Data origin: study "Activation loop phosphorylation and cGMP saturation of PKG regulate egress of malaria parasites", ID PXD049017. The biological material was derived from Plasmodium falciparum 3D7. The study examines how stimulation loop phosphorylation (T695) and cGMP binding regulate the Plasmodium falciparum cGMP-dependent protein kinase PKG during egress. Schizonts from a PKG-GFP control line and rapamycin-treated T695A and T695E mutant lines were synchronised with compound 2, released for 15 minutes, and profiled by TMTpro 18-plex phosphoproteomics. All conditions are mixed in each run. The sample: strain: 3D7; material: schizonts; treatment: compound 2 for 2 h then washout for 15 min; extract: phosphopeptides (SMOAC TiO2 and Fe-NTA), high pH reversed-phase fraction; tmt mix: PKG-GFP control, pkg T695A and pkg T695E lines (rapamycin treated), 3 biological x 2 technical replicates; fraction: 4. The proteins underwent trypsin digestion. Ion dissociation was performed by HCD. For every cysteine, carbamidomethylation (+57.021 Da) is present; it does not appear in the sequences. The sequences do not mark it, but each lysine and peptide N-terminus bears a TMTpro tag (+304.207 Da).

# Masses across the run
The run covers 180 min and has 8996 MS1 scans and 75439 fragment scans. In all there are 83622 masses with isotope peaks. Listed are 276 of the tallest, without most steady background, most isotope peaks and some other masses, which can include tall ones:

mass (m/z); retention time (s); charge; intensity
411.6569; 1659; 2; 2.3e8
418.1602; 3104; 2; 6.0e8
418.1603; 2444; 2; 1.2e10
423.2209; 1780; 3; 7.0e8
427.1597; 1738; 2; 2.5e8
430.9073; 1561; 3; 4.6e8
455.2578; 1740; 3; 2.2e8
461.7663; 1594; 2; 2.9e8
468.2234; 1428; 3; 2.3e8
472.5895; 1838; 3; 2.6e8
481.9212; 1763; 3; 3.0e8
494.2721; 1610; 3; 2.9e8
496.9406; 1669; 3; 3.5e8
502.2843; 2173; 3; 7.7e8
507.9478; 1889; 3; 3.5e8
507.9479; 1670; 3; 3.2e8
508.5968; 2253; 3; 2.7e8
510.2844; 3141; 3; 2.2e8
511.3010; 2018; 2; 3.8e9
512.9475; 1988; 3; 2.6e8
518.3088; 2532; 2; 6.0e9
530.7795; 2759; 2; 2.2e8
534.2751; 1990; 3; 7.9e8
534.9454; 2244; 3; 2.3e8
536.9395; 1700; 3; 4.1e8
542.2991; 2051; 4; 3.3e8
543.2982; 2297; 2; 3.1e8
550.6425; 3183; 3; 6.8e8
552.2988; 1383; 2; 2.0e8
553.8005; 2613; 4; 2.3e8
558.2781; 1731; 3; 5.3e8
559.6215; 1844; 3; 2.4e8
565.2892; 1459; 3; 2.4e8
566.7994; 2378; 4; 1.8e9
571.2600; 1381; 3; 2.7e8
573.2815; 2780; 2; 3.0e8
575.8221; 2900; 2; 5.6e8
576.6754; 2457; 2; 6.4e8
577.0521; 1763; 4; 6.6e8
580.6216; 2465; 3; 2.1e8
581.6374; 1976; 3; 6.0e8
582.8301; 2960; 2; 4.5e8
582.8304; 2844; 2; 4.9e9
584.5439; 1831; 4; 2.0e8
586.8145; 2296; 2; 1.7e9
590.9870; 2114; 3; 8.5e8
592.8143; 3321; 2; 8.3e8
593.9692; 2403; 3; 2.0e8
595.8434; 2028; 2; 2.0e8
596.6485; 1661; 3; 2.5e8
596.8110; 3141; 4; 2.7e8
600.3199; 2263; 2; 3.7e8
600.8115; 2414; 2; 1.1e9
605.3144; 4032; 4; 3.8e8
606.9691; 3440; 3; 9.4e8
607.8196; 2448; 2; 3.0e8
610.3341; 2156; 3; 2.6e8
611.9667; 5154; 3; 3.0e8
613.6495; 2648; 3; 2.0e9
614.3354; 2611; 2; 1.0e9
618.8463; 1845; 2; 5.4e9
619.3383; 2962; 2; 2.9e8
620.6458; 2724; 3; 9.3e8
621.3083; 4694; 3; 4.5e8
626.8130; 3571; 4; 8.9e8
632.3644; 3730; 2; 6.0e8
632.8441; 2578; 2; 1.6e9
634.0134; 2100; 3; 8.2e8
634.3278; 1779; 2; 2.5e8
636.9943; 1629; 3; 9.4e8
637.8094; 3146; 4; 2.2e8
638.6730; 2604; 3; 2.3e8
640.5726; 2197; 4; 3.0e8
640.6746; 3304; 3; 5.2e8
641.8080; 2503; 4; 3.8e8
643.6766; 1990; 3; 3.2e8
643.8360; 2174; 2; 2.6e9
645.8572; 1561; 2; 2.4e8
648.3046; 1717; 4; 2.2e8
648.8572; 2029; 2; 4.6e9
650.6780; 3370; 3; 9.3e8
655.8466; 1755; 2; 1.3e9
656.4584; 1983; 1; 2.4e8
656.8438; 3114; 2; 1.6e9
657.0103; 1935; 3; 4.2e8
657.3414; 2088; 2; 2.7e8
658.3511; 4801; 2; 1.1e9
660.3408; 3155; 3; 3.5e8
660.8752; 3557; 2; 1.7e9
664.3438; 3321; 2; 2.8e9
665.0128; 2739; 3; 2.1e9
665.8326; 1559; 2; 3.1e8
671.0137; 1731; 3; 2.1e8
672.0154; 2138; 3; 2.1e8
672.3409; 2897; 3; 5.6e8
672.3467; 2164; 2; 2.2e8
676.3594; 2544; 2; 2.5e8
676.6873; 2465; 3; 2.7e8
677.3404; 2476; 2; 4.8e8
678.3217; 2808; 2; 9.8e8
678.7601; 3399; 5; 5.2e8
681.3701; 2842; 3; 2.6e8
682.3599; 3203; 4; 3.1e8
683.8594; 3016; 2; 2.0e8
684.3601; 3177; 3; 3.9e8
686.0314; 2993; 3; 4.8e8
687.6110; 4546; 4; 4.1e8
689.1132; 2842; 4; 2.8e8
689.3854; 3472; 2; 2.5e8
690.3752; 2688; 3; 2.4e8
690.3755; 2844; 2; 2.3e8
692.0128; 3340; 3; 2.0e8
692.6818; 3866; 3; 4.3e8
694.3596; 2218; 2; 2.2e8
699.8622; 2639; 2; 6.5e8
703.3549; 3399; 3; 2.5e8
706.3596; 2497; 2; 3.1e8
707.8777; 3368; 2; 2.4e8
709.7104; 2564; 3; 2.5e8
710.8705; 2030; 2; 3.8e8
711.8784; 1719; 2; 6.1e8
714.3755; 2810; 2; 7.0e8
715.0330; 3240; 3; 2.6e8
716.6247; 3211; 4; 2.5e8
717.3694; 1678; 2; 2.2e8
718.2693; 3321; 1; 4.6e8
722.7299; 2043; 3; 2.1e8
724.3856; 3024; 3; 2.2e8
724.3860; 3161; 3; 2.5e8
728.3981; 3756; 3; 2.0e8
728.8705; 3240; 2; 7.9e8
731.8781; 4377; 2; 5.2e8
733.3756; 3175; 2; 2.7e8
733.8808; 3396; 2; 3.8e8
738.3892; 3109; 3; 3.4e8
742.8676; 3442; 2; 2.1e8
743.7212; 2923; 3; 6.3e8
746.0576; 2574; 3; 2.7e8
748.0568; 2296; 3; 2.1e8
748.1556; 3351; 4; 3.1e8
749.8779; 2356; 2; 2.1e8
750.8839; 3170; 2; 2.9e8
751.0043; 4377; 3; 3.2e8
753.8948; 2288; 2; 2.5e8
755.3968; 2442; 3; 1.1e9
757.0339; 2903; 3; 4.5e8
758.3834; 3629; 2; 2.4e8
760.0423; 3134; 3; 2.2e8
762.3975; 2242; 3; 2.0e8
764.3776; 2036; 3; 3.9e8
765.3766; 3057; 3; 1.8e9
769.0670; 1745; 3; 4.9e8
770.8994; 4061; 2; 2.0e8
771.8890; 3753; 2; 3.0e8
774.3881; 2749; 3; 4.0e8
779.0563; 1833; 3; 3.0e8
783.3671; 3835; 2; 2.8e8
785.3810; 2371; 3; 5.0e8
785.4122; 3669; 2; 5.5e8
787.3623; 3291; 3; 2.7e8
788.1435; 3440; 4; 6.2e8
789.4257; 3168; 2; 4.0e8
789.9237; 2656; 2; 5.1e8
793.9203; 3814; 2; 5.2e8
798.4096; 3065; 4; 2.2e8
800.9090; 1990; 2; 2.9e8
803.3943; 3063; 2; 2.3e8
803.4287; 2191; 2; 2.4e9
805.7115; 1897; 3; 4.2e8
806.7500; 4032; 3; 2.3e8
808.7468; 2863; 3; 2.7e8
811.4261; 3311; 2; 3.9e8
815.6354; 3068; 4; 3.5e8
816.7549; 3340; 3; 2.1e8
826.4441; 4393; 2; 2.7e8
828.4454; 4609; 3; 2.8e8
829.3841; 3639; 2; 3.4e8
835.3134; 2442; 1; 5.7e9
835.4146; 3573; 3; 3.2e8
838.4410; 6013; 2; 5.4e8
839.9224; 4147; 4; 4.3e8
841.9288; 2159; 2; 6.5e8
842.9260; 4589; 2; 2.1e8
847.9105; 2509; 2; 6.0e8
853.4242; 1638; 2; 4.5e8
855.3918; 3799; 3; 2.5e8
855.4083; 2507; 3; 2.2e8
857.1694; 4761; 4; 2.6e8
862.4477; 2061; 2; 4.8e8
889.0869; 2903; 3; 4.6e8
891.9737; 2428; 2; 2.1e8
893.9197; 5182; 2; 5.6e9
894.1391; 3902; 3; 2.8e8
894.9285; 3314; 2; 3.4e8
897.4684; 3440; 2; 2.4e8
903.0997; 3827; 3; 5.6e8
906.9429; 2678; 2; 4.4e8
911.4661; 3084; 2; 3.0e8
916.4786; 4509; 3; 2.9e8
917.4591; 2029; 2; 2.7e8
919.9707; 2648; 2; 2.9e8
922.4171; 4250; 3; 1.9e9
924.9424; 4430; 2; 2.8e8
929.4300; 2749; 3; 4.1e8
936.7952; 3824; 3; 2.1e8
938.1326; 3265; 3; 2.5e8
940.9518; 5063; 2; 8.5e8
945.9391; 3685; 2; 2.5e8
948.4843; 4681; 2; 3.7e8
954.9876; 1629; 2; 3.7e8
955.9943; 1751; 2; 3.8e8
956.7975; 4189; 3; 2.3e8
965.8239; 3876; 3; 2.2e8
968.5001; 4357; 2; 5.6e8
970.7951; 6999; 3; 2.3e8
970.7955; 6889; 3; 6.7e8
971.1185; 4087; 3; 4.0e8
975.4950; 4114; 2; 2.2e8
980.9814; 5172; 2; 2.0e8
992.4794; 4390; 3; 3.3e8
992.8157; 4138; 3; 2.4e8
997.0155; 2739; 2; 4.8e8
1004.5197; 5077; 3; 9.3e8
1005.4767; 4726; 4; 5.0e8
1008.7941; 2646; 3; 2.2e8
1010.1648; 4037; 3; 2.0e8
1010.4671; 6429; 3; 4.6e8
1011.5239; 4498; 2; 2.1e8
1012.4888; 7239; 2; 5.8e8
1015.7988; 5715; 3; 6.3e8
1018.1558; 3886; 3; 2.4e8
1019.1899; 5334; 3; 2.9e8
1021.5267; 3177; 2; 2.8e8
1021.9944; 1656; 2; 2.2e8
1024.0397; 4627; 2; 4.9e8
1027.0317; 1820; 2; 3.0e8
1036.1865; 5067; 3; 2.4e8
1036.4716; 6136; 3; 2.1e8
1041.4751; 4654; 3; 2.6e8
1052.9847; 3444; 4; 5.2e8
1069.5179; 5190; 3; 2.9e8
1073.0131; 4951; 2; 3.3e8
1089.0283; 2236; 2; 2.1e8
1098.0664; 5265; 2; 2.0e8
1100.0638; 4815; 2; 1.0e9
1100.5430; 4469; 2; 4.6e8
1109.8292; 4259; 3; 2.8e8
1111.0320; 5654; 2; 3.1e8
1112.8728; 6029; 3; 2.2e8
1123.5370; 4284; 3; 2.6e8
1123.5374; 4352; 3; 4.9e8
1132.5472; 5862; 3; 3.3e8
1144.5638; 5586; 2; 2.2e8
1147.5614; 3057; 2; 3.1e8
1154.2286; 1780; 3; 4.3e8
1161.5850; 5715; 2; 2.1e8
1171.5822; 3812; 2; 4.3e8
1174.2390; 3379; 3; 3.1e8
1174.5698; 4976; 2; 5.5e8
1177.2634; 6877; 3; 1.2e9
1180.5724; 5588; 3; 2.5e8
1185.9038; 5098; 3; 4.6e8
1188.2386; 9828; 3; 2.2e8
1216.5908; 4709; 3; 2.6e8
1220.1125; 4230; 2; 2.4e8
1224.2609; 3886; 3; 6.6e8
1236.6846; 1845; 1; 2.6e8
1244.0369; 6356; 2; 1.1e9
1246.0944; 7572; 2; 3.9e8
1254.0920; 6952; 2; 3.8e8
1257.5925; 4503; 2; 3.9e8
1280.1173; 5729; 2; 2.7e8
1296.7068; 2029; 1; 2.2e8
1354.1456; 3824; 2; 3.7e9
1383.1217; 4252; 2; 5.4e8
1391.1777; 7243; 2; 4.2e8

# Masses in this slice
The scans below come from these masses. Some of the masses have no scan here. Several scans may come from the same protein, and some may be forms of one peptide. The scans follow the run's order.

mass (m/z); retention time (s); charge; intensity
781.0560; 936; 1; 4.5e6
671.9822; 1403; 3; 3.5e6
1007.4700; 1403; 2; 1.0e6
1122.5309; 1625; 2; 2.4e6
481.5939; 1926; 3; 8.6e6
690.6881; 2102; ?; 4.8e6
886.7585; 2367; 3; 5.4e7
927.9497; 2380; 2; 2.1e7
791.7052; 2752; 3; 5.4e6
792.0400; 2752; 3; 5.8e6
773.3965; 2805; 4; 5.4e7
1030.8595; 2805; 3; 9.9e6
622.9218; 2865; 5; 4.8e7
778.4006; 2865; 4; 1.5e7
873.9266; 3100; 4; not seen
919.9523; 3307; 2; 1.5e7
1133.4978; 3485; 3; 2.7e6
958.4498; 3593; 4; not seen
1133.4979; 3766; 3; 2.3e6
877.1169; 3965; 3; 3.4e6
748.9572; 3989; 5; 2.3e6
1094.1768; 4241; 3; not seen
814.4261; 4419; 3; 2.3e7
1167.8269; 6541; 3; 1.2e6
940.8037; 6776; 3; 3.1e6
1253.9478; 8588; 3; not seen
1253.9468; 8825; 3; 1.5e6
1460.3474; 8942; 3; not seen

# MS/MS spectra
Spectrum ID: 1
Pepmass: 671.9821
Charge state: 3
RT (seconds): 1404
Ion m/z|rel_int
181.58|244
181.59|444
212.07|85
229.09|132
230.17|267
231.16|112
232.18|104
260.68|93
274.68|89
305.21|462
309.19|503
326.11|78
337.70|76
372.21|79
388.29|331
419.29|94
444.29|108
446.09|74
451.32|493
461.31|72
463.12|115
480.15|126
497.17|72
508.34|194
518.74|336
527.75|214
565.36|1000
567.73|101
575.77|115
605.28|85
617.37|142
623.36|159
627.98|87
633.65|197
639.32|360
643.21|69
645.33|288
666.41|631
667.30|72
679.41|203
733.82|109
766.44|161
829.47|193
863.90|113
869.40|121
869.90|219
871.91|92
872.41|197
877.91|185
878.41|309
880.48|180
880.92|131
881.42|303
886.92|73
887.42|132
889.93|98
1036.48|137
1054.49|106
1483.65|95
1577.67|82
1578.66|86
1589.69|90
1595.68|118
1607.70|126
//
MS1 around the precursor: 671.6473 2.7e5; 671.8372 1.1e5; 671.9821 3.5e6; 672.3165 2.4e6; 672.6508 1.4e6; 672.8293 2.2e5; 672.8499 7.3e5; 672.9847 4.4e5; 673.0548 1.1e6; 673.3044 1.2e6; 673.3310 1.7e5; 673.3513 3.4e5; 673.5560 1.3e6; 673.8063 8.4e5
Peptide: RSS(ph)GSCDNSNNK
ID confidence: highly likely, 95%
Also possible: none
Source protein: Uncharacterized protein (PF3D7_0903300, C0H517)
Interpreted peaks: 451.32: y1, 565.36: y2, 679.41: y3, 766.44: y4, 880.48: y5, 461.31: b1, 231.16: b1++, 274.68: b2++, 567.73: b7++, 617.37: b3-H3PO4, 309.19: b3-H3PO4++, 337.70: b4-H3PO4++, 1036.48: b7-H3PO4, 518.74: b7-H3PO4++, 575.77: b8-H3PO4++, 639.32: parent-H3PO4+++, 305.21: tag ion

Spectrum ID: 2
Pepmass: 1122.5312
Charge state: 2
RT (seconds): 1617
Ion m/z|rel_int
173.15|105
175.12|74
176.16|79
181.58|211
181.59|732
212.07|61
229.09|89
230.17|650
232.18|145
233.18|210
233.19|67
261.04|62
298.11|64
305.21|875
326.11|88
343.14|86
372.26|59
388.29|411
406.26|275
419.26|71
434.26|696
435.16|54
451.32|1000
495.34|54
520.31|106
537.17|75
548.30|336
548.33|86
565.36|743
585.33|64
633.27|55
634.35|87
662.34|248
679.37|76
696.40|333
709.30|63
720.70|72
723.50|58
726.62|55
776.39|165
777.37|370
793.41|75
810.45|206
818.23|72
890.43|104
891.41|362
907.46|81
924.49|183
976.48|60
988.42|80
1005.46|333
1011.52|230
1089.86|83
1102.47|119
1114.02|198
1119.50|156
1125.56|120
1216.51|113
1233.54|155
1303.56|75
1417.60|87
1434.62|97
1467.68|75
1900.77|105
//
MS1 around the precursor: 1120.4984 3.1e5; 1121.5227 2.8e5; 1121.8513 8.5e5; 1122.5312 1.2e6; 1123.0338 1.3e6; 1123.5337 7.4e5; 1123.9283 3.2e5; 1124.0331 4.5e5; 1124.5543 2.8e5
Peptide: not identified

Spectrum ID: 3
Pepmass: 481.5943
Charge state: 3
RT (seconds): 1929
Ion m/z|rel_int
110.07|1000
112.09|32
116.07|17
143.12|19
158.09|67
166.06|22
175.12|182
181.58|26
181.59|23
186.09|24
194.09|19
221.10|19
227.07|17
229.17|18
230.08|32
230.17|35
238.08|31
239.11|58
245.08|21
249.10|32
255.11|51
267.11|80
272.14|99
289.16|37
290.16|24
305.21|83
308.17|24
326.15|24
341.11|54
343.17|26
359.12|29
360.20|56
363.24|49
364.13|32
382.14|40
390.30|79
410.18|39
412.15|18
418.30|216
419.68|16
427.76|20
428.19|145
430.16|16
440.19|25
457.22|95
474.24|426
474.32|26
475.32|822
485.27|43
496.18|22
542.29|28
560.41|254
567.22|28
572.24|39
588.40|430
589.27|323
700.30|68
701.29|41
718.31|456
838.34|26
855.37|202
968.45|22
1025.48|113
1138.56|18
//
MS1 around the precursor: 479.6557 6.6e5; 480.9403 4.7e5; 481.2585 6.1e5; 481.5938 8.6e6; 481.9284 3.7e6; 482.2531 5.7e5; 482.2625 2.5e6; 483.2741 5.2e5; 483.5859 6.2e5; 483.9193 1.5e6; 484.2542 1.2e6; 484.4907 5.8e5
Peptide: LGIHEDNANR
ID confidence: almost certain, 99%
Also possible: none
Source protein: Heat shock protein 90 (PF3D7_0708400, Q8IC05)
Interpreted peaks: 175.12: y1, 289.16: y2, 360.20: y3, 474.24: y4, 589.27: y5, 718.31: y6, 855.37: y7, 428.19: y7++, 968.45: y8, 1025.48: y9, 418.30: b1, 475.32: b2, 588.40: b3, 363.24: b4++, 427.76: b5++, 485.27: b6++, 542.29: b7++, 158.09: y1-NH3, 272.14: y2-NH3, 343.17: y3-NH3, 457.22: y4-NH3, 572.24: y5-NH3, 700.30: y6-H2O, 701.29: y6-NH3, 838.34: y7-NH3, 419.68: y7-NH3++, 390.30: a1, 560.41: a3, 186.09: int. NA, 227.07: int. ED-H2O, 230.08: int. DN, 239.11: int. HE-CO, 245.08: int. ED, 249.10: int. HE-H2O, 267.11: int. HE, 308.17: int. GIH, 341.11: int. EDN-H2O, 359.12: int. EDN, 364.13: int. HED-H2O, 382.14: int. HED, 430.16: int. EDNA, 496.18: int. HEDN, 110.07: H immonium, 112.09: R-NH3 immonium, 305.21: tag ion

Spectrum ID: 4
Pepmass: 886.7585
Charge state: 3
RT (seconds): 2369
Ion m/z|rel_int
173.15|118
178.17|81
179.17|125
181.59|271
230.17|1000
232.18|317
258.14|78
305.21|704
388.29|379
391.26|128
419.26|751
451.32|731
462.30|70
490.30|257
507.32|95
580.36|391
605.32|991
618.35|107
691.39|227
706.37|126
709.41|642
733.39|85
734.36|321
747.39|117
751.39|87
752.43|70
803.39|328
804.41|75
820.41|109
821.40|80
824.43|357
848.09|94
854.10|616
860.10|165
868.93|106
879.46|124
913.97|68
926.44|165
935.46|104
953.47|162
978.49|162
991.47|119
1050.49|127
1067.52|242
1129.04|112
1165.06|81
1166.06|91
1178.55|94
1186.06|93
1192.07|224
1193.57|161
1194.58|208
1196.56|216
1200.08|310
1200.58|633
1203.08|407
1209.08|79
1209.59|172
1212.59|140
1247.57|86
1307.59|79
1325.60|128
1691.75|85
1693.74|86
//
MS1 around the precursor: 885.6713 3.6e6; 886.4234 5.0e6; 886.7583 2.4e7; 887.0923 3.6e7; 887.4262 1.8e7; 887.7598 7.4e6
Peptide: NADES(ph)KEENEDEEK
ID confidence: almost certain, 99%
Also possible: none
Source protein: Heat shock protein 90 (PF3D7_0708400, Q8IC05)
Interpreted peaks: 451.32: y1, 580.36: y2, 709.41: y3, 824.43: y4, 953.47: y5, 1067.52: y6, 1196.56: y7, 1325.60: y8, 879.46: y9++, 419.26: b1, 490.30: b2, 605.32: b3, 734.36: b4, 691.39: y3-H2O, 935.46: y5-H2O, 1050.49: y6-NH3, 1178.55: y7-H2O, 1307.59: y8-H2O, 913.97: y10-H3PO4++, 978.49: y11-H3PO4++, 803.39: b5-H3PO4, 618.35: b6-H3PO4++, 747.39: b8-H3PO4++, 804.41: b9-H3PO4++, 868.93: b10-H3PO4++, 926.44: b11-H3PO4++, 391.26: a1, 462.30: a2, 706.37: a4, 854.10: parent-H3PO4+++, 305.21: tag ion

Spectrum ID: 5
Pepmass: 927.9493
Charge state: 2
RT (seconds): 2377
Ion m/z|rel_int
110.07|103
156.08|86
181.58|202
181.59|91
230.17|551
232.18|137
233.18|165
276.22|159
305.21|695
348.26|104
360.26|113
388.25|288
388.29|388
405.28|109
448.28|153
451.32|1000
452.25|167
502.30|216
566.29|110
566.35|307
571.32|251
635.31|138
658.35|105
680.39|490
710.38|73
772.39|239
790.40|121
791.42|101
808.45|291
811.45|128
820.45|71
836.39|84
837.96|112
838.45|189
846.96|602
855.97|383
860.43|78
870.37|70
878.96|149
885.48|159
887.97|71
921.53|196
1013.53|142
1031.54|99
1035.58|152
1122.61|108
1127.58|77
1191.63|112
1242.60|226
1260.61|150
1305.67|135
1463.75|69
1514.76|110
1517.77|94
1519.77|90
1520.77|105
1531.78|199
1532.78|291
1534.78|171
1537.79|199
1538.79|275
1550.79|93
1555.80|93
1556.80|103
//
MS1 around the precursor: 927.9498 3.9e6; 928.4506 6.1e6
Peptide: M(ox)NS(ph)SNLQNDK
ID confidence: almost certain, 98%
Also possible: none
Source protein: Conserved oligomeric Golgi complex subunit 2, putative (PF3D7_1130500, Q8II59)
Interpreted peaks: 451.32: y1, 566.35: y2, 680.39: y3, 808.45: y4, 921.53: y5, 1035.58: y6, 1122.61: y7, 452.25: b1, 566.29: b2, 791.42: y4-NH3, 1191.63: y8-H3PO4, 1305.67: y9-H3PO4, 502.30: b2-CH4SO, 635.31: b3-H3PO4, 836.39: b5-H3PO4, 870.37: b5-CH4SO, 878.96: parent-H3PO4++, 305.21: tag ion

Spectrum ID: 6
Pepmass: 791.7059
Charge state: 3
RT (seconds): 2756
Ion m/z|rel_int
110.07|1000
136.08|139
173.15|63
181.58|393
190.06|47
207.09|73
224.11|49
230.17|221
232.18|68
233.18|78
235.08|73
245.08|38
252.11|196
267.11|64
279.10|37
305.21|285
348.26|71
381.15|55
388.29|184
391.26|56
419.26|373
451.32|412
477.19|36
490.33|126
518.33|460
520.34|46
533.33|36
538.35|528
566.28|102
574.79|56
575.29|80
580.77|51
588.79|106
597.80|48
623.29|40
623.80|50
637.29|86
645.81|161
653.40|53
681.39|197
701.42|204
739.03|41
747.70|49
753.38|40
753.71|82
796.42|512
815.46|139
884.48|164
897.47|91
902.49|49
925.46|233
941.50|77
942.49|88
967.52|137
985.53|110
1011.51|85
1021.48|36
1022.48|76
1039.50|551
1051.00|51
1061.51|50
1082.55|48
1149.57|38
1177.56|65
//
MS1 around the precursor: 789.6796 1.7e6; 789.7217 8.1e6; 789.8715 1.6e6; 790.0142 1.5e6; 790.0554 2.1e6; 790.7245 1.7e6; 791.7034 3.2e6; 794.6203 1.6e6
Peptide: NVYDENHNTS(ph)NYSK
ID confidence: about even, 55%
Also possible: NVYDENHNT(ph)SNYSK, about even, 40%
Localization is not certain.
Source protein: Conserved oligomeric Golgi complex subunit 2, putative (PF3D7_1130500, Q8II59)
Interpreted peaks, taking the likeliest candidate: 451.32: y1, 538.35: y2, 701.42: y3, 815.46: y4, 419.26: b1, 518.33: b2, 681.39: b3, 796.42: b4, 925.46: b5, 1039.50: b6, 588.79: b7++, 645.81: b8++, 520.34: y2-H2O, 884.48: y5-H3PO4, 985.53: y6-H3PO4, 1021.48: b6-H2O, 1022.48: b6-NH3, 637.29: b8-NH3++, 391.26: a1, 490.33: a2, 653.40: a3, 897.47: a5, 1011.51: a6, 224.11: int. NH-CO, 245.08: int. DE, 252.11: int. NH, 279.10: int. YD, 381.15: int. ENH, 110.07: H immonium, 136.08: Y immonium, 305.21: tag ion

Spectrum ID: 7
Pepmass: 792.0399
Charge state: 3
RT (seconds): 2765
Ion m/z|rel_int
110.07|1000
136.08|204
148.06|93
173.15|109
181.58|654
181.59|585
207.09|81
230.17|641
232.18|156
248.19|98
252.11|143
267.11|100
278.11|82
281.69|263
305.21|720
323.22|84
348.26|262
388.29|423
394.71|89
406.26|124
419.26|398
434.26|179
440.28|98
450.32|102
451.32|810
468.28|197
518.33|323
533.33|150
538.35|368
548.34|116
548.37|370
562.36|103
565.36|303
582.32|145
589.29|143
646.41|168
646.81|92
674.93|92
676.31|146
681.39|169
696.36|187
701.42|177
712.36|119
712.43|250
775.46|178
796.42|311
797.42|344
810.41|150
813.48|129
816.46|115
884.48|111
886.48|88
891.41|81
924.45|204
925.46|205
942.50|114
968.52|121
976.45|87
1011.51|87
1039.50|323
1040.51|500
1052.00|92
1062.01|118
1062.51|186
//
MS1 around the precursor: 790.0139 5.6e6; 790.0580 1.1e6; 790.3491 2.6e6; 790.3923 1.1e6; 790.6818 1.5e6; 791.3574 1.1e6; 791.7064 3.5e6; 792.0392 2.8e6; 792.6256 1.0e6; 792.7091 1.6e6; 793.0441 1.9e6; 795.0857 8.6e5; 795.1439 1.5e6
Peptide: NVYDENHNTS(ph)NYSK isolated at M+1
ID confidence: highly likely, 85%
Also possible: NVYDENHNT(ph)SNYSK isolated at M+1, less likely, 10%
Localization is not certain.
Source protein: Conserved oligomeric Golgi complex subunit 2, putative (PF3D7_1130500, Q8II59)
Interpreted peaks, taking the likeliest candidate: 451.32: y1, 538.35: y2, 701.42: y3, 419.26: b1, 518.33: b2, 681.39: b3, 796.42: b4, 925.46: b5, 1039.50: b6, 884.48: y5-H3PO4, 1011.51: a6, 110.07: H immonium, 136.08: Y immonium, 305.21: tag ion, 797.42: b4 M+1, 1040.51: b6 M+1

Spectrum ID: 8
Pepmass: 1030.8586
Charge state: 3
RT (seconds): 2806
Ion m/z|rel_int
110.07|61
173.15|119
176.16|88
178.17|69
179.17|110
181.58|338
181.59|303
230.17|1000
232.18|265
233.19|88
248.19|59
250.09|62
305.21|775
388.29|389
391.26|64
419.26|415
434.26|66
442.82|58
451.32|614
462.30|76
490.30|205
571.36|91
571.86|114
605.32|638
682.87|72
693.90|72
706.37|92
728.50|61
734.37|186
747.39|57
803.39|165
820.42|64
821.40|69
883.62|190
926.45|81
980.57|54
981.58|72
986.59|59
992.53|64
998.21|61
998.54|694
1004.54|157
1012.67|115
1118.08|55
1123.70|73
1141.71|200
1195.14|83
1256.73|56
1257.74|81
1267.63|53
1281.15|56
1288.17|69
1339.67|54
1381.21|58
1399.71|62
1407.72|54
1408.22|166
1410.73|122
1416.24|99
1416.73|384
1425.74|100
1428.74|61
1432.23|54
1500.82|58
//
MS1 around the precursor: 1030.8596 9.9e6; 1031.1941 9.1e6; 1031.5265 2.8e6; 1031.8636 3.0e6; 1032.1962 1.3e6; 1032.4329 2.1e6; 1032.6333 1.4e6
Against scan 4, the neutral mass is about 432.30 Da heavier. Shared peaks include that scan's b1, b2, b3, b4 and y1. Shifted by that mass: scan 4's y2 to 1012.67 (y3 here), y3 to 1141.71 (y4 here), y4 to 1256.73 (y5 here).
Peptide: NADES(ph)KEENEDEEKK
ID confidence: almost certain, 99%
Also possible: none
Source protein: Heat shock protein 90 (PF3D7_0708400, Q8IC05)
Interpreted peaks: 451.32: y1, 883.62: y2, 1012.67: y3, 1141.71: y4, 571.36: y4++, 1256.73: y5, 419.26: b1, 490.30: b2, 605.32: b3, 734.37: b4, 1123.70: y4-H2O, 803.39: b5-H3PO4, 682.87: b7-H3PO4++, 747.39: b8-H3PO4++, 926.45: b11-H3PO4++, 391.26: a1, 462.30: a2, 706.37: a4, 998.21: parent-H3PO4+++, 305.21: tag ion, 571.86: y4++ M+1, 1257.74: y5 M+1

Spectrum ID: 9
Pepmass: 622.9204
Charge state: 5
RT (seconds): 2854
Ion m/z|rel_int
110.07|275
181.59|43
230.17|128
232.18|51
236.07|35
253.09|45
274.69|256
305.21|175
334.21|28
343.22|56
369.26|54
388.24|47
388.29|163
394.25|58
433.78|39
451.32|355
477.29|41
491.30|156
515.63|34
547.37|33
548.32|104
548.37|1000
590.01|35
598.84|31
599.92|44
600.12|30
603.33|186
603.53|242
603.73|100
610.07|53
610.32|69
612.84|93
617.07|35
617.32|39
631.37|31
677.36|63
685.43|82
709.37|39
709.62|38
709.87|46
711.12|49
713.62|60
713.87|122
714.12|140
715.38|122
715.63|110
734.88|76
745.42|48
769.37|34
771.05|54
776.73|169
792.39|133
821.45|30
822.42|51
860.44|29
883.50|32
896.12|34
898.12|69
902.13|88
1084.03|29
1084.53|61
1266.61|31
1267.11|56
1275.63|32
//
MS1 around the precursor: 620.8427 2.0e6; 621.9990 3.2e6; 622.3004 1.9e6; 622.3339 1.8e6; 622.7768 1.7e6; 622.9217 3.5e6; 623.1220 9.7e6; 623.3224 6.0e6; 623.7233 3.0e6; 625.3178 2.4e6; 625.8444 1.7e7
Peptide: KEDNEEDDNKT(ph)DHPK
ID confidence: almost certain, 99%
Also possible: none
Source protein: Heat shock protein 90 (PF3D7_0708400, Q8IC05)
Interpreted peaks: 451.32: y1, 548.37: y2, 274.69: y2++, 685.43: y3, 343.22: y3++, 369.26: b1++, 433.78: b2++, 491.30: b3++, 548.32: b4++, 612.84: b5++, 677.36: b6++, 734.88: b7++, 792.39: b8++, 771.05: b11+++, 883.50: y5-H3PO4, 603.33: parent-H3PO4^5, 253.09: int. DH, 110.07: H immonium, 305.21: tag ion, 603.53: parent-H3PO4^5 M+1, 603.73: parent-H3PO4^5 M+2

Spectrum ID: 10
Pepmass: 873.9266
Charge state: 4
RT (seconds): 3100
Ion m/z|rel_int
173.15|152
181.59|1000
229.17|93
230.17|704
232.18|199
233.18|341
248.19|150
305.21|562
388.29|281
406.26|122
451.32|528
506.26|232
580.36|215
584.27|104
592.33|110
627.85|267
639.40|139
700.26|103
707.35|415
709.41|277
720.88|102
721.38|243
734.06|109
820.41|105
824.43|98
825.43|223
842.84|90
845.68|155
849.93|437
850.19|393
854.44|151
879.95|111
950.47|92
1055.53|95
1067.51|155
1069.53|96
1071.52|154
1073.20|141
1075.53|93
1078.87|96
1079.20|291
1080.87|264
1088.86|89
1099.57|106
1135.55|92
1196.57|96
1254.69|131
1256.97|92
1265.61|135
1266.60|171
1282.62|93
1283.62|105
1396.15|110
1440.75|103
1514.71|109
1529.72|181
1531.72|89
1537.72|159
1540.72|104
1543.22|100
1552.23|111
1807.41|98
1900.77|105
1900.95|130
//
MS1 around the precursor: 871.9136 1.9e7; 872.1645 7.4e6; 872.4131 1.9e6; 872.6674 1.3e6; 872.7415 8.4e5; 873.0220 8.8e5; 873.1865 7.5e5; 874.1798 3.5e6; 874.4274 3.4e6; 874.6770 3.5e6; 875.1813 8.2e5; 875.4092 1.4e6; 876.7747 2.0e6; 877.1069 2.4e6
Relative to scan 4, the neutral mass is about 834.42 Da heavier. The peaks in common include that scan's y1, y2, y3, y4, y6 and y7.
Peptide: TGEDKNADES(ph)KEENEDEEK
ID confidence: highly likely, 90%
Also possible: none
Source protein: Heat shock protein 90 (PF3D7_0708400, Q8IC05)
Interpreted peaks: 451.32: y1, 580.36: y2, 709.41: y3, 824.43: y4, 1067.51: y6, 1196.57: y7, 406.26: b1, 592.33: b3, 707.35: b4, 1071.52: y13-H3PO4++, 305.21: tag ion

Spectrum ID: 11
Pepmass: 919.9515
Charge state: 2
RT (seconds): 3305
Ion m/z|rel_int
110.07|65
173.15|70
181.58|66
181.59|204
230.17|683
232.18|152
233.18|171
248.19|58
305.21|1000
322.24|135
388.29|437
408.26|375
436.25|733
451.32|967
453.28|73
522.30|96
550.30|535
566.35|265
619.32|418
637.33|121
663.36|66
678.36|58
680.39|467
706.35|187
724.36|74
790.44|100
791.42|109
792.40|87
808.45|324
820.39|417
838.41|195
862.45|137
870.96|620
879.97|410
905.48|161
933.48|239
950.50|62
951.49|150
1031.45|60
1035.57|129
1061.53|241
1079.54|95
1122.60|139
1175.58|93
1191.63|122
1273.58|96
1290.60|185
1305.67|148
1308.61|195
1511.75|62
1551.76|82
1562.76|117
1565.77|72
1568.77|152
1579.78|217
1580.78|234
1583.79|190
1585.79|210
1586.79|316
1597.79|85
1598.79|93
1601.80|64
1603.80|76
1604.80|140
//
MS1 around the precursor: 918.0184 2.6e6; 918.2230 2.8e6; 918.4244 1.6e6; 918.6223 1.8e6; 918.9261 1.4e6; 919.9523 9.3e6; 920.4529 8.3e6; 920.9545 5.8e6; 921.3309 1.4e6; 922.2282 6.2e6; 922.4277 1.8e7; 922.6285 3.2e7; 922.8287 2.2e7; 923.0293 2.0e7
Against scan 5, this peptide measures about 16.00 Da lighter. The peaks in common include scan 5's y1, y2, y3, y4 and y6. Shifted by that mass: that scan's b1 to 436.25, b2 to 550.30.
Peptide: MNSS(ph)NLQNDK
ID confidence: more likely than not, 65%
Also possible: MNS(ph)SNLQNDK, less likely, 30%
Localization is not certain.
Source protein: Conserved oligomeric Golgi complex subunit 2, putative (PF3D7_1130500, Q8II59)
Interpreted peaks, taking the likeliest candidate: 451.32: y1, 566.35: y2, 680.39: y3, 808.45: y4, 1035.57: y6, 436.25: b1, 550.30: b2, 637.33: b3, 1031.45: b6, 663.36: y3-NH3, 790.44: y4-H2O, 791.42: y4-NH3, 1191.63: y8-H3PO4, 1305.67: y9-H3PO4, 619.32: b3-H2O, 706.35: b4-H3PO4, 820.39: b5-H3PO4, 933.48: b6-H3PO4, 1061.53: b7-H3PO4, 1175.58: b8-H3PO4, 1290.60: b9-H3PO4, 408.26: a1, 522.30: a2, 870.96: parent-H3PO4++, 305.21: tag ion

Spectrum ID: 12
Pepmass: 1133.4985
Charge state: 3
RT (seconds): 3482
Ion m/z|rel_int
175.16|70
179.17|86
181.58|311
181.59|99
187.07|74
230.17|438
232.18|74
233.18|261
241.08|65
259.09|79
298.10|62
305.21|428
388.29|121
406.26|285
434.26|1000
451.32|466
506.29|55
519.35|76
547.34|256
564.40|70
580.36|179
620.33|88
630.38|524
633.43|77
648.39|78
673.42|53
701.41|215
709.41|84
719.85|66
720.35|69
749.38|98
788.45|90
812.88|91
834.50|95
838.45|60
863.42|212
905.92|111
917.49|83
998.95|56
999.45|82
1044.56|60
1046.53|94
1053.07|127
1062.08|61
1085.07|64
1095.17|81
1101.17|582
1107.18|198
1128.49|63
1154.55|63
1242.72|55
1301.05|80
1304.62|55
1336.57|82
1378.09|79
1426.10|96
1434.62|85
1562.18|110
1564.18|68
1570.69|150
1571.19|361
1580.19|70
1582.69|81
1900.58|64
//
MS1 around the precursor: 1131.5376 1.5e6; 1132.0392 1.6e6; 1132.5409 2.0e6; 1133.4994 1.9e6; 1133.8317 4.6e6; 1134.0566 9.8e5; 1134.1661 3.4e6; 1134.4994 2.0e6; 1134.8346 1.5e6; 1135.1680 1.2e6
Peptide: EITAS(ph)EEEEGEGEGEREGEEEEEK
ID confidence: highly likely, 95%
Also possible: none
Source protein: Heat shock protein 90 (PF3D7_0708400, Q8IC05)
Interpreted peaks: 451.32: y1, 580.36: y2, 709.41: y3, 838.45: y4, 719.85: y9++, 812.88: y11++, 905.92: y13++, 998.95: y15++, 434.26: b1, 547.34: b2, 648.39: b3, 630.38: b3-H2O, 701.41: b4-H2O, 788.45: b5-H3PO4, 917.49: b6-H3PO4, 1046.53: b7-H3PO4, 1304.62: b9-H3PO4, 406.26: a1, 519.35: a2, 187.07: int. EG, 241.08: int. EE-H2O, 259.09: int. EE, 305.21: tag ion, 720.35: y9++ M+1, 999.45: y15++ M+1

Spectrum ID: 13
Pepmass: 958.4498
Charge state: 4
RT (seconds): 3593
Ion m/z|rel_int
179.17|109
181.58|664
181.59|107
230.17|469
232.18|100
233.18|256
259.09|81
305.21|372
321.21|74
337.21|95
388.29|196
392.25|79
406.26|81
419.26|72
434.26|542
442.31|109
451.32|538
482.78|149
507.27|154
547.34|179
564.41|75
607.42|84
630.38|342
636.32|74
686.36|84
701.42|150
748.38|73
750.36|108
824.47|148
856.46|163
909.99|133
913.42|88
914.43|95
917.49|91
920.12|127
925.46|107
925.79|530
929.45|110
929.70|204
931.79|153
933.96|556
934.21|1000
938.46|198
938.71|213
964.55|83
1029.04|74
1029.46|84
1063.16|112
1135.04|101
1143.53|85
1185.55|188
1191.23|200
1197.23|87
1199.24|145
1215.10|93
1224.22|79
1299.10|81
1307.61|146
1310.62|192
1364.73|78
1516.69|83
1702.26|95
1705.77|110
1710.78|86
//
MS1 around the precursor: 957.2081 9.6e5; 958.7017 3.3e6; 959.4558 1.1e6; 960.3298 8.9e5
Against scan 12, this peptide measures about 432.30 Da heavier. Shared peaks include scan 12's b1, b2 and y1. Moved by the same mass, divided by the ion's charge: that scan's y11++ to 1029.04 (y12++ here), y15++ to 1215.10 (y16++ here).
Peptide: EIT(ph)ASEEEEGEGEGEREGEEEEEKK
ID confidence: about even, 60%
Also possible: EITAS(ph)EEEEGEGEGEREGEEEEEKK, less likely, 30%
Localization is not certain.
Source protein: Heat shock protein 90 (PF3D7_0708400, Q8IC05)
Interpreted peaks, taking the likeliest candidate: 451.32: y1, 442.31: y2++, 1029.04: y12++, 686.36: y12+++, 748.38: y14+++, 1215.10: y16++, 1516.69: y21++, 434.26: b1, 547.34: b2, 630.38: b3-H3PO4, 701.42: b4-H3PO4, 917.49: b6-H3PO4, 406.26: a1, 933.96: parent-H3PO4++++, 305.21: tag ion, 934.21: parent-H3PO4++++ M+1

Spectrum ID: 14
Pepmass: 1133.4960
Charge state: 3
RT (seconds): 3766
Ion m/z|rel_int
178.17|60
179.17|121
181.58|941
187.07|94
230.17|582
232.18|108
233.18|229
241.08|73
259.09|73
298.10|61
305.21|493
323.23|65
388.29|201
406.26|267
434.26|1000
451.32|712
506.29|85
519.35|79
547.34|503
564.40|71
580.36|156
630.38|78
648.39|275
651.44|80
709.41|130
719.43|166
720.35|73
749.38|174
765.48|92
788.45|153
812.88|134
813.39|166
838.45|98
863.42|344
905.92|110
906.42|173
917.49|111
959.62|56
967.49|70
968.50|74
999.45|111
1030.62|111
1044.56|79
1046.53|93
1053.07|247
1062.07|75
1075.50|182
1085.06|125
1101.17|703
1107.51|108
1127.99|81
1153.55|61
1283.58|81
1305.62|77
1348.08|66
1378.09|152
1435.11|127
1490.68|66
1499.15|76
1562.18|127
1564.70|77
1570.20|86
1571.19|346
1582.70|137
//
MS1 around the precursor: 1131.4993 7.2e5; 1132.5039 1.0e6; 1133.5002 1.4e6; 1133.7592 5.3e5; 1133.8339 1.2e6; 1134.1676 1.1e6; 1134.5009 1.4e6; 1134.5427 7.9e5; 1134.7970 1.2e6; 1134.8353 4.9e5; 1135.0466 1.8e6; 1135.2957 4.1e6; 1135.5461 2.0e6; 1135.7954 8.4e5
The same precursor as scan 12, but 5 min later. Recurring here: that scan's b2, b3, y1, y2, y3, y4, y11++ and y13++.
Peptide: EITAS(ph)EEEEGEGEGEREGEEEEEK
ID confidence: almost certain, 99%
Also possible: none
Source protein: Heat shock protein 90 (PF3D7_0708400, Q8IC05)
Interpreted peaks: 451.32: y1, 580.36: y2, 709.41: y3, 838.45: y4, 967.49: y5, 1153.55: y7, 812.88: y11++, 905.92: y13++, 1127.99: y17++, 434.26: b1, 547.34: b2, 648.39: b3, 719.43: b4, 630.38: b3-H2O, 788.45: b5-H3PO4, 917.49: b6-H3PO4, 1046.53: b7-H3PO4, 1490.68: b11-H3PO4, 406.26: a1, 519.35: a2, 305.21: tag ion, 813.39: y11++ M+1, 906.42: y13++ M+1, 968.50: y5 M+1

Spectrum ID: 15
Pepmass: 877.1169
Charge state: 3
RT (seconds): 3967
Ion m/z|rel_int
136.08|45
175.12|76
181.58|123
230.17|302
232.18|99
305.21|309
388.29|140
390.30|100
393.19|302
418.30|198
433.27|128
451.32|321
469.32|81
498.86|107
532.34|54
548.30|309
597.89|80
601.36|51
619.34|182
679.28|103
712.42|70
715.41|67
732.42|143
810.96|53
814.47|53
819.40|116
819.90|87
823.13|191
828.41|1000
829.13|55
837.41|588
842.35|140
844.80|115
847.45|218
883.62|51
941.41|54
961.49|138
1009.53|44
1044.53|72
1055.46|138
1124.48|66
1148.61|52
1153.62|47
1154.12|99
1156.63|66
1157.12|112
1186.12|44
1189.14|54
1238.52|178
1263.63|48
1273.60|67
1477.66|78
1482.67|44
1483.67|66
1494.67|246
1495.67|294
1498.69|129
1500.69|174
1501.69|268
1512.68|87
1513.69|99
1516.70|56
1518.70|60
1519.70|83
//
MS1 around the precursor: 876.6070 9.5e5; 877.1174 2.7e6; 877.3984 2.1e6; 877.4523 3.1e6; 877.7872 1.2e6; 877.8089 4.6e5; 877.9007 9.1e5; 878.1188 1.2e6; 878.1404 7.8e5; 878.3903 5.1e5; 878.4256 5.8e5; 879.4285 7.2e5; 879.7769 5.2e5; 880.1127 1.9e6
Peptide: QDALDNT(ph)NDM(ox)DLKK
ID confidence: almost certain, 99%
Also possible: none
Source protein: Acidic leucine-rich nuclear phosphoprotein 32-related protein (PF14_0257, Q8ILI6)
Interpreted peaks: 451.32: y1, 883.62: y2, 498.86: y3++, 433.27: b1, 548.30: b2, 619.34: b3, 732.42: b4, 847.45: b5, 961.49: b6, 1044.53: b7-H3PO4, 1273.60: b9-H3PO4, 305.21: tag ion

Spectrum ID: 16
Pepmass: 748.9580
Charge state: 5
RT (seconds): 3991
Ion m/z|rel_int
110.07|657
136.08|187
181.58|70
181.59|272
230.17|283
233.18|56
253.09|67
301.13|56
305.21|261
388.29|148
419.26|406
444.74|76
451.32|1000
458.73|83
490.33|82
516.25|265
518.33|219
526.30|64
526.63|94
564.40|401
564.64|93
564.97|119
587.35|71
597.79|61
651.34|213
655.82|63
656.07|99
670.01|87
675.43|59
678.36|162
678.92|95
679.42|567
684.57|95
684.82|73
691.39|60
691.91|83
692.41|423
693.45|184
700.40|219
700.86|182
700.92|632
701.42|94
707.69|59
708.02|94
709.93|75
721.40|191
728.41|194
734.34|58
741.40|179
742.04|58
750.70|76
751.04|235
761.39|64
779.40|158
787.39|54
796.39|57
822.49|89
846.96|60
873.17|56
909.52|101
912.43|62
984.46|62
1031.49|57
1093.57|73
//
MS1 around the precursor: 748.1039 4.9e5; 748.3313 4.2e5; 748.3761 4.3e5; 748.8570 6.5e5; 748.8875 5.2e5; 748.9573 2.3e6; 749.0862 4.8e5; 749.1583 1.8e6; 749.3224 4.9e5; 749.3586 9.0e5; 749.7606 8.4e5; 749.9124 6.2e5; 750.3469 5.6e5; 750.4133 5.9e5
Peptide: NVCTHDIKDEGENEHYS(ph)DSEEIK
ID confidence: highly likely, 85%
Also possible: NVCTHDIKDEGENEHY(ph)SDSEEIK, less likely, 10%
Localization is not certain.
Source protein: Uncharacterized protein (PF3D7_0903300, C0H517)
Interpreted peaks, taking the likeliest candidate: 451.32: y1, 564.40: y2, 693.45: y3, 822.49: y4, 909.52: y5, 419.26: b1, 518.33: b2, 678.36: b3, 779.40: b4, 458.73: b5++, 1031.49: b6, 516.25: b6++, 526.30: b8+++, 564.64: b9+++, 707.69: b13+++, 750.70: b14+++, 796.39: b15+++, 675.43: y3-H2O, 1093.57: y7-H3PO4, 761.39: b4-H2O, 490.33: a2, 253.09: int. HD, 301.13: int. HY, 110.07: H immonium, 136.08: Y immonium, 305.21: tag ion, 526.63: b8+++ M+1, 564.97: b9+++ M+1, 708.02: b13+++ M+1

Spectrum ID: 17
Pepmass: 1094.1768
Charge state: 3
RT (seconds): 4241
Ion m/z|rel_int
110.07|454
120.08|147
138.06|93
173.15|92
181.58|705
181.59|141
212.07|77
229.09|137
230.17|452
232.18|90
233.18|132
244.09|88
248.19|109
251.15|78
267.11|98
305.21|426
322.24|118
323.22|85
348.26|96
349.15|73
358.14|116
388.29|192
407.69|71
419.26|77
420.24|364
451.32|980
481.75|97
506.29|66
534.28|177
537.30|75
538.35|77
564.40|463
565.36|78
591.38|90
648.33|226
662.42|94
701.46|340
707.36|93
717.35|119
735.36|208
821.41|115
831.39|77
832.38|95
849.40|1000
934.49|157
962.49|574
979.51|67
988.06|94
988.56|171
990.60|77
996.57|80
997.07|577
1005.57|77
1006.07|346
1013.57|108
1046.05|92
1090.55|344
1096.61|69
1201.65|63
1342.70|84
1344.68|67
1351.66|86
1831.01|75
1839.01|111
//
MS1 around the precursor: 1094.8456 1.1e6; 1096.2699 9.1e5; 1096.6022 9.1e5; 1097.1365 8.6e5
Peptide: DNNSNIQFNNENICSTS(ph)NEHLK
ID confidence: more likely than not, 80%
Also possible: DNNSNIQFNNENICS(ph)TSNEHLK, less likely, 15%; DNNSNIQFNNENICST(ph)SNEHLK, less likely, 5%
Localization is not certain.
Source protein: Uncharacterized protein (PF3D7_0903300, C0H517)
Interpreted peaks, taking the likeliest candidate: 451.32: y1, 564.40: y2, 701.46: y3, 420.24: b1, 534.28: b2, 648.33: b3, 735.36: b4, 849.40: b5, 962.49: b6, 1090.55: b7, 1351.66: b9, 1013.57: y6-H3PO4, 1201.65: y8-H3PO4, 717.35: b4-H2O, 831.39: b5-H2O, 832.38: b5-NH3, 506.29: a2, 707.36: a4, 821.41: a5, 934.49: a6, 229.09: int. NN, 244.09: int. NE, 251.15: int. HL, 267.11: int. EH, 358.14: int. NNE, 110.07: H immonium, 120.08: F immonium, 305.21: tag ion

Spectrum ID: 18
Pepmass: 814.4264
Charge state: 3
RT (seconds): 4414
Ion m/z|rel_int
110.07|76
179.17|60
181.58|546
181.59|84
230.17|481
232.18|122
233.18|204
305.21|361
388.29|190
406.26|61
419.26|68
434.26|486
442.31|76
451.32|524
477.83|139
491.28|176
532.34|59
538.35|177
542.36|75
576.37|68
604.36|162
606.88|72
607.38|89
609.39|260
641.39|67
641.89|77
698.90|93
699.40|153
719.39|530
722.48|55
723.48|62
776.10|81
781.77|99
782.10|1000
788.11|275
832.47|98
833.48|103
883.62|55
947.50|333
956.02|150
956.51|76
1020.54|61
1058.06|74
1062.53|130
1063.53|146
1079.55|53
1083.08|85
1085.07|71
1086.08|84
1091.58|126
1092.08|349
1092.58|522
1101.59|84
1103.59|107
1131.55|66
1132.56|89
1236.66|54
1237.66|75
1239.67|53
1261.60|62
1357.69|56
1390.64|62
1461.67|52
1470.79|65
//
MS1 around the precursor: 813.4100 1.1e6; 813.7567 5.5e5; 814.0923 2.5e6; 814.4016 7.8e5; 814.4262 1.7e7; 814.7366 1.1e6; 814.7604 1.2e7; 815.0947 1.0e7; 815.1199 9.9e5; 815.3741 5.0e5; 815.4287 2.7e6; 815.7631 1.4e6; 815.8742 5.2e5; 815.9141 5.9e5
Peptide: EGLDIDDS(ph)EEAKK
ID confidence: almost certain, 99%
Also possible: none
Source protein: Heat shock protein 90 (PF3D7_0708400, Q8IC05)
Interpreted peaks: 451.32: y1, 883.62: y2, 442.31: y2++, 477.83: y3++, 542.36: y4++, 606.88: y5++, 434.26: b1, 491.28: b2, 604.36: b3, 719.39: b4, 832.47: b5, 947.50: b6, 1062.53: b7, 641.39: y6-H3PO4++, 698.90: y7-H3PO4++, 1131.55: b8-H3PO4, 406.26: a1, 576.37: a3, 781.77: parent-H3PO4+++, 305.21: tag ion, 607.38: y5++ M+1, 641.89: y6-H3PO4++ M+1, 699.40: y7-H3PO4++ M+1, 833.48: b5 M+1, 1063.53: b7 M+1, 1132.56: b8-H3PO4 M+1

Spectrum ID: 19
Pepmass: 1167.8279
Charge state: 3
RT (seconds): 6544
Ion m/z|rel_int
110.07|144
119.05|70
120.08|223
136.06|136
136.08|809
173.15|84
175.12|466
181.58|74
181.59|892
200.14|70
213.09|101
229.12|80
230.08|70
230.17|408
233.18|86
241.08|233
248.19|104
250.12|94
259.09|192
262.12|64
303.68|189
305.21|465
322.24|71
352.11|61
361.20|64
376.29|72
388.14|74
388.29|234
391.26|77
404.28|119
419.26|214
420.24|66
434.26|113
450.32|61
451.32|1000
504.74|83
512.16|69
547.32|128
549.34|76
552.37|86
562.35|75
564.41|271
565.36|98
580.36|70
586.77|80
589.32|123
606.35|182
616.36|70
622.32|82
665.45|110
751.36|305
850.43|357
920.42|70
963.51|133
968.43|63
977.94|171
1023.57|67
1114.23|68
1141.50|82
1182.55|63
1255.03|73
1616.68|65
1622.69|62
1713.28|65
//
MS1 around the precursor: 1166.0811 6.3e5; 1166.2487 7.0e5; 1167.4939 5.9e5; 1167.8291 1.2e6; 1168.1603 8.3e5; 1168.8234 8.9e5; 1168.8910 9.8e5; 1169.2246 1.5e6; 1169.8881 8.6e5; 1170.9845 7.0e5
Peptide: EGMEVLS(ph)S(ph)DEEEEEEYEEDNTLK
ID confidence: about even, 60%
Also possible: EGMEVLS(ph)SDEEEEEEY(ph)EEDNTLK, less likely, 15%; EGMEVLSS(ph)DEEEEEEY(ph)EEDNTLK, less likely, 10%
Localization is not certain.
Source protein: Acidic leucine-rich nuclear phosphoprotein 32-related protein (PF14_0257, Q8ILI6)
Interpreted peaks, taking the likeliest candidate: 451.32: y1, 564.41: y2, 665.45: y3, 1023.57: y6, 434.26: b1, 622.32: b3, 751.36: b4, 850.43: b5, 963.51: b6, 388.14: int. EEE, 136.08: Y immonium, 305.21: tag ion

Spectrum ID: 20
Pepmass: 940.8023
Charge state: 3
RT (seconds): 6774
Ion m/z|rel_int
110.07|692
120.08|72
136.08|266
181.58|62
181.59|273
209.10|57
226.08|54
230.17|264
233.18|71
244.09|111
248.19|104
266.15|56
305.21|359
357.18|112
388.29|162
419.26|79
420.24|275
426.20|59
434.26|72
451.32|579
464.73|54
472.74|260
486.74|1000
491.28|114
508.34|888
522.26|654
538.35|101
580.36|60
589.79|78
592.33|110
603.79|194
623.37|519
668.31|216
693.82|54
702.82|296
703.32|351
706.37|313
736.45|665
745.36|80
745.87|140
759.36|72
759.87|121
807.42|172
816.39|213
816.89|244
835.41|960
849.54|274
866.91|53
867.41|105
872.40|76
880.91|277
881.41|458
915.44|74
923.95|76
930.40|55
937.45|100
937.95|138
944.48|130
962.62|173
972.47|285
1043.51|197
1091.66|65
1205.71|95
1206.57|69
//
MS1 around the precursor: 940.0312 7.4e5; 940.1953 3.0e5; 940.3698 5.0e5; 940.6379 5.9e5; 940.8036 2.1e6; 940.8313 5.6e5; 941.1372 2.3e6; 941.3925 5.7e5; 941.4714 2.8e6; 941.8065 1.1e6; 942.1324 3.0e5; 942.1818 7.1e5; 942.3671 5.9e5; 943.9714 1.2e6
Peptide: DATNEHAYES(ph)LNELILDGK
ID confidence: almost certain, 99%
Also possible: none
Source protein: Acidic leucine-rich nuclear phosphoprotein 32-related protein (PF14_0257, Q8ILI6)
Interpreted peaks: 451.32: y1, 508.34: y2, 623.37: y3, 736.45: y4, 849.54: y5, 962.62: y6, 1091.66: y7, 1205.71: y8, 420.24: b1, 491.28: b2, 592.33: b3, 706.37: b4, 835.41: b5, 972.47: b6, 486.74: b6++, 1043.51: b7, 522.26: b7++, 1206.57: b8, 603.79: b8++, 668.31: b9++, 702.82: b10-H3PO4++, 759.36: b11-H3PO4++, 816.39: b12-H3PO4++, 880.91: b13-H3PO4++, 937.45: b14-H3PO4++, 807.42: a5, 944.48: a6, 209.10: int. HA, 226.08: int. NE-H2O, 244.09: int. NE, 357.18: int. LNE, 110.07: H immonium, 136.08: Y immonium, 305.21: tag ion, 703.32: b10-H3PO4++ M+1, 759.87: b11-H3PO4++ M+1, 816.89: b12-H3PO4++ M+1, 881.41: b13-H3PO4++ M+1, 937.95: b14-H3PO4++ M+1

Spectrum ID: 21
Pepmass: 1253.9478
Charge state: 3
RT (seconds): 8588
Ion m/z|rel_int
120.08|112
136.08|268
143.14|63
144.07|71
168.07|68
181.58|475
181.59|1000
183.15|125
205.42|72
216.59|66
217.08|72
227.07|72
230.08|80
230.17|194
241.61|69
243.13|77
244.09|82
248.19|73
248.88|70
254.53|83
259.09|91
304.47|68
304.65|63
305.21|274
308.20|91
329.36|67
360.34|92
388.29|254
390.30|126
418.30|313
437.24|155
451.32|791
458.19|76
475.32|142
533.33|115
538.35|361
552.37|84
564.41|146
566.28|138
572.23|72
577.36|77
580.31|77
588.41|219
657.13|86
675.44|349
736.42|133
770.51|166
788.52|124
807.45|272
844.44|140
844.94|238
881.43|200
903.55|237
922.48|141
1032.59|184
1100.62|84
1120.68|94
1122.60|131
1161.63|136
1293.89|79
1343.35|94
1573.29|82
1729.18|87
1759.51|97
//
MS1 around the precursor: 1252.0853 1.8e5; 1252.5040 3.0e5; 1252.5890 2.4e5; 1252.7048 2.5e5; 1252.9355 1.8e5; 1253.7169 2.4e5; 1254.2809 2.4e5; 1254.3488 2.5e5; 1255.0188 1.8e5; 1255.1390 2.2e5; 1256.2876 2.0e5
Peptide: LGLSIDEEENNDIDLPPLEETVDAT(ph)DSK
ID confidence: almost certain, 99%
Also possible: none
Source protein: Heat shock protein 90 (PF3D7_0708400, Q8IC05)
Interpreted peaks: 451.32: y1, 538.35: y2, 418.30: b1, 475.32: b2, 588.41: b3, 675.44: b4, 788.52: b5, 903.55: b6, 1032.59: b7, 1161.63: b8, 736.42: y4-H3PO4, 807.45: y5-H3PO4, 922.48: y6-H3PO4, 1122.60: y8-H3PO4, 844.44: y13-H3PO4++, 770.51: b5-H2O, 390.30: a1, 308.20: int. LPP, 437.24: int. PPLE, 458.19: int. NDID, 566.28: int. PPLEE, 305.21: tag ion, 844.94: y13-H3PO4++ M+1

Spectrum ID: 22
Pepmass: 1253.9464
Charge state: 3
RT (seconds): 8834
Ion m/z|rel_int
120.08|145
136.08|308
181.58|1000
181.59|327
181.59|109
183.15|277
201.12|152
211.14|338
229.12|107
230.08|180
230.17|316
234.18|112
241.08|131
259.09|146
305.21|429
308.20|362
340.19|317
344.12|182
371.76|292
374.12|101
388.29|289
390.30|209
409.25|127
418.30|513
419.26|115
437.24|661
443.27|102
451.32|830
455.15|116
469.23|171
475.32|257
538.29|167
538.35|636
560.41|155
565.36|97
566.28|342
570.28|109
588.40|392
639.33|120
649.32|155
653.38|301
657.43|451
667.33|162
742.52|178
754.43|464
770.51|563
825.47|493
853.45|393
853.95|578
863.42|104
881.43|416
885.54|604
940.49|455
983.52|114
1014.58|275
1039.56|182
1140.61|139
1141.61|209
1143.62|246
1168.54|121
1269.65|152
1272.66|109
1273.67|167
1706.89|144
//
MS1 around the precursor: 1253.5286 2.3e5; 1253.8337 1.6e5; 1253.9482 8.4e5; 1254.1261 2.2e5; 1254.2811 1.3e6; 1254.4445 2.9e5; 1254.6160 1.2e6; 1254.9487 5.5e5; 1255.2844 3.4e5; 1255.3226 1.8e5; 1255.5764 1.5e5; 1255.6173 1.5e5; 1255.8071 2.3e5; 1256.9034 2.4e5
Same precursor as scan 21, but 4 min later. A modification may sit on another residue here, which would move the fragments between the two sites. The peaks in common include that scan's b1, b2, b3, y1 and y2.
Peptide: LGLS(ph)IDEEENNDIDLPPLEETVDATDSK
ID confidence: almost certain, 99%
Also possible: none
Source protein: Heat shock protein 90 (PF3D7_0708400, Q8IC05)
Interpreted peaks: 451.32: y1, 538.35: y2, 653.38: y3, 754.43: y4, 825.47: y5, 940.49: y6, 1039.56: y7, 1140.61: y8, 1269.65: y9, 853.45: y13++, 418.30: b1, 475.32: b2, 588.40: b3, 983.52: b6, 657.43: b4-H3PO4, 770.51: b5-H3PO4, 885.54: b6-H3PO4, 1014.58: b7-H3PO4, 1143.62: b8-H3PO4, 1272.66: b9-H3PO4, 390.30: a1, 560.41: a3, 183.15: int. LP-CO, 201.12: int. TV, 211.14: int. LP, 229.12: int. ID, 230.08: int. ND, 241.08: int. EE-H2O, 259.09: int. EE, 308.20: int. LPP, 340.19: int. PLE, 344.12: int. NND, 374.12: int. DEE, 437.24: int. PPLE, 469.23: int. PLEE, 566.28: int. PPLEE, 570.28: int. PLEET, 667.33: int. PPLEET, 305.21: tag ion, 853.95: y13++ M+1, 1273.67: b9-H3PO4 M+1

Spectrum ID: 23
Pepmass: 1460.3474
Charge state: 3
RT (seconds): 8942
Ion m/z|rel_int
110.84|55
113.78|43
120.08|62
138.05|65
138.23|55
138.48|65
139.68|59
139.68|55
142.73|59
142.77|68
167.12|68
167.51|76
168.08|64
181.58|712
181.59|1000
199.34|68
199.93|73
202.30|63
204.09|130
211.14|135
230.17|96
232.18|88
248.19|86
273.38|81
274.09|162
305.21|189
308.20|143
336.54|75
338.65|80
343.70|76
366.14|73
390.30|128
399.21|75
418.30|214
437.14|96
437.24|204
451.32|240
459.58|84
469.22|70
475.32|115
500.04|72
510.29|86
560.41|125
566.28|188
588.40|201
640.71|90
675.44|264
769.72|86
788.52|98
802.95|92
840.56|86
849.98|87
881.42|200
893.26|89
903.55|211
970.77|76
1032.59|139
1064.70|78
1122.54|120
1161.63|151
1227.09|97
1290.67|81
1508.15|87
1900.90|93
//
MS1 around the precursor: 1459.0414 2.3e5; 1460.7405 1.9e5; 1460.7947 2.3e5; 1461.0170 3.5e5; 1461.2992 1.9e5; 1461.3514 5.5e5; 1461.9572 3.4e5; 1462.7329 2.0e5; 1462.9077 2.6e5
Peptide: LGLSIDEEENNDIDLPPLEETVDATDS(ph)KM(ox)EEVD
ID confidence: about even, 50%
Also possible: LGLSIDEEENNDIDLPPLEETVDAT(ph)DSKM(ox)EEVD, less likely, 25%; LGLSIDEEENNDIDLPPLEET(ph)VDATDSKM(ox)EEVD, less likely, 15%
Localization is not certain.
Source protein: Heat shock protein 90 (PF3D7_0708400, Q8IC05)
Interpreted peaks, taking the likeliest candidate: 418.30: b1, 475.32: b2, 588.40: b3, 675.44: b4, 788.52: b5, 903.55: b6, 1032.59: b7, 1161.63: b8, 1290.67: b9, 390.30: a1, 560.41: a3, 308.20: int. LPP, 437.24: int. PPLE, 566.28: int. PPLEE, 305.21: tag ion

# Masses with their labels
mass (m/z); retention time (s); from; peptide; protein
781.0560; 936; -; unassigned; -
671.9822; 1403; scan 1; RSS(ph)GSCDNSNNK; Uncharacterized protein (C0H517)
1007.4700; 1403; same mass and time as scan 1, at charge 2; RSS(ph)GSCDNSNNK; Uncharacterized protein (C0H517)
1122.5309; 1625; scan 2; unassigned; -
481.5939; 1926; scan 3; LGIHEDNANR; Heat shock protein 90 (Q8IC05)
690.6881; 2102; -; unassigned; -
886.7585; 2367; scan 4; NADES(ph)KEENEDEEK; Heat shock protein 90 (Q8IC05)
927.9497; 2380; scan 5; M(ox)NS(ph)SNLQNDK; Conserved oligomeric Golgi complex subunit 2, putative (Q8II59)
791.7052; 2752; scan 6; NVYDENHNTS(ph)NYSK (site uncertain); Conserved oligomeric Golgi complex subunit 2, putative (Q8II59)
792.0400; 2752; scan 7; NVYDENHNTS(ph)NYSK isolated at M+1 (site uncertain); Conserved oligomeric Golgi complex subunit 2, putative (Q8II59)
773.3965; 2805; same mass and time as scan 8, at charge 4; NADES(ph)KEENEDEEKK; Heat shock protein 90 (Q8IC05)
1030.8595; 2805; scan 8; NADES(ph)KEENEDEEKK; Heat shock protein 90 (Q8IC05)
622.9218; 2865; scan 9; KEDNEEDDNKT(ph)DHPK; Heat shock protein 90 (Q8IC05)
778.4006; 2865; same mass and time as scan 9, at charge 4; KEDNEEDDNKT(ph)DHPK; Heat shock protein 90 (Q8IC05)
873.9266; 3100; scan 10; TGEDKNADES(ph)KEENEDEEK; Heat shock protein 90 (Q8IC05)
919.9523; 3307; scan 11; MNSS(ph)NLQNDK (site uncertain); Conserved oligomeric Golgi complex subunit 2, putative (Q8II59)
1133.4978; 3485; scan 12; EITAS(ph)EEEEGEGEGEREGEEEEEK; Heat shock protein 90 (Q8IC05)
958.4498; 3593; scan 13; EIT(ph)ASEEEEGEGEGEREGEEEEEKK (site uncertain); Heat shock protein 90 (Q8IC05)
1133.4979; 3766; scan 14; EITAS(ph)EEEEGEGEGEREGEEEEEK; Heat shock protein 90 (Q8IC05)
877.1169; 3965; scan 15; QDALDNT(ph)NDM(ox)DLKK; PF14_0257
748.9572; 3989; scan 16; NVCTHDIKDEGENEHYS(ph)DSEEIK (site uncertain); Uncharacterized protein (C0H517)
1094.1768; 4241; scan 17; DNNSNIQFNNENICSTS(ph)NEHLK (site uncertain); Uncharacterized protein (C0H517)
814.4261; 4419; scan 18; EGLDIDDS(ph)EEAKK; Heat shock protein 90 (Q8IC05)
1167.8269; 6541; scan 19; EGMEVLS(ph)S(ph)DEEEEEEYEEDNTLK (site uncertain); PF14_0257
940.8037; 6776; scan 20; DATNEHAYES(ph)LNELILDGK; PF14_0257
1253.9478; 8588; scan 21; LGLSIDEEENNDIDLPPLEETVDAT(ph)DSK; Heat shock protein 90 (Q8IC05)
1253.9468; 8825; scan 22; LGLS(ph)IDEEENNDIDLPPLEETVDATDSK; Heat shock protein 90 (Q8IC05)
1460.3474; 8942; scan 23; LGLSIDEEENNDIDLPPLEETVDATDS(ph)KM(ox)EEVD (site uncertain); Heat shock protein 90 (Q8IC05)

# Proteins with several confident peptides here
- Scans 1, 16 and 17: 3 peptides of Uncharacterized protein (PF3D7_0903300, C0H517). These scans cover residues 1216-1227, 1635-1656 and 3014-3036 of its 3203 residues.
- Scans 3, 4, 8, 9, 10, 12, 13, 14, 18, 21, 22 and 23: 10 peptides of Heat shock protein 90 (PF3D7_0708400, Q8IC05). These scans cover residues 216-240, 243-276, 466-475, 566-578 and 713-745 of its 745 residues.
- Scans 5, 6, 7 and 11: 2 peptides of Conserved oligomeric Golgi complex subunit 2, putative (PF3D7_1130500, Q8II59). These scans cover residues 685-694 and 730-743 of its 985 residues.
- Scans 15, 19 and 20: 3 peptides of Acidic leucine-rich nuclear phosphoprotein 32-related protein (PF14_0257, Q8ILI6). These scans cover residues 22-40, 168-190 and 264-277 of its 281 residues.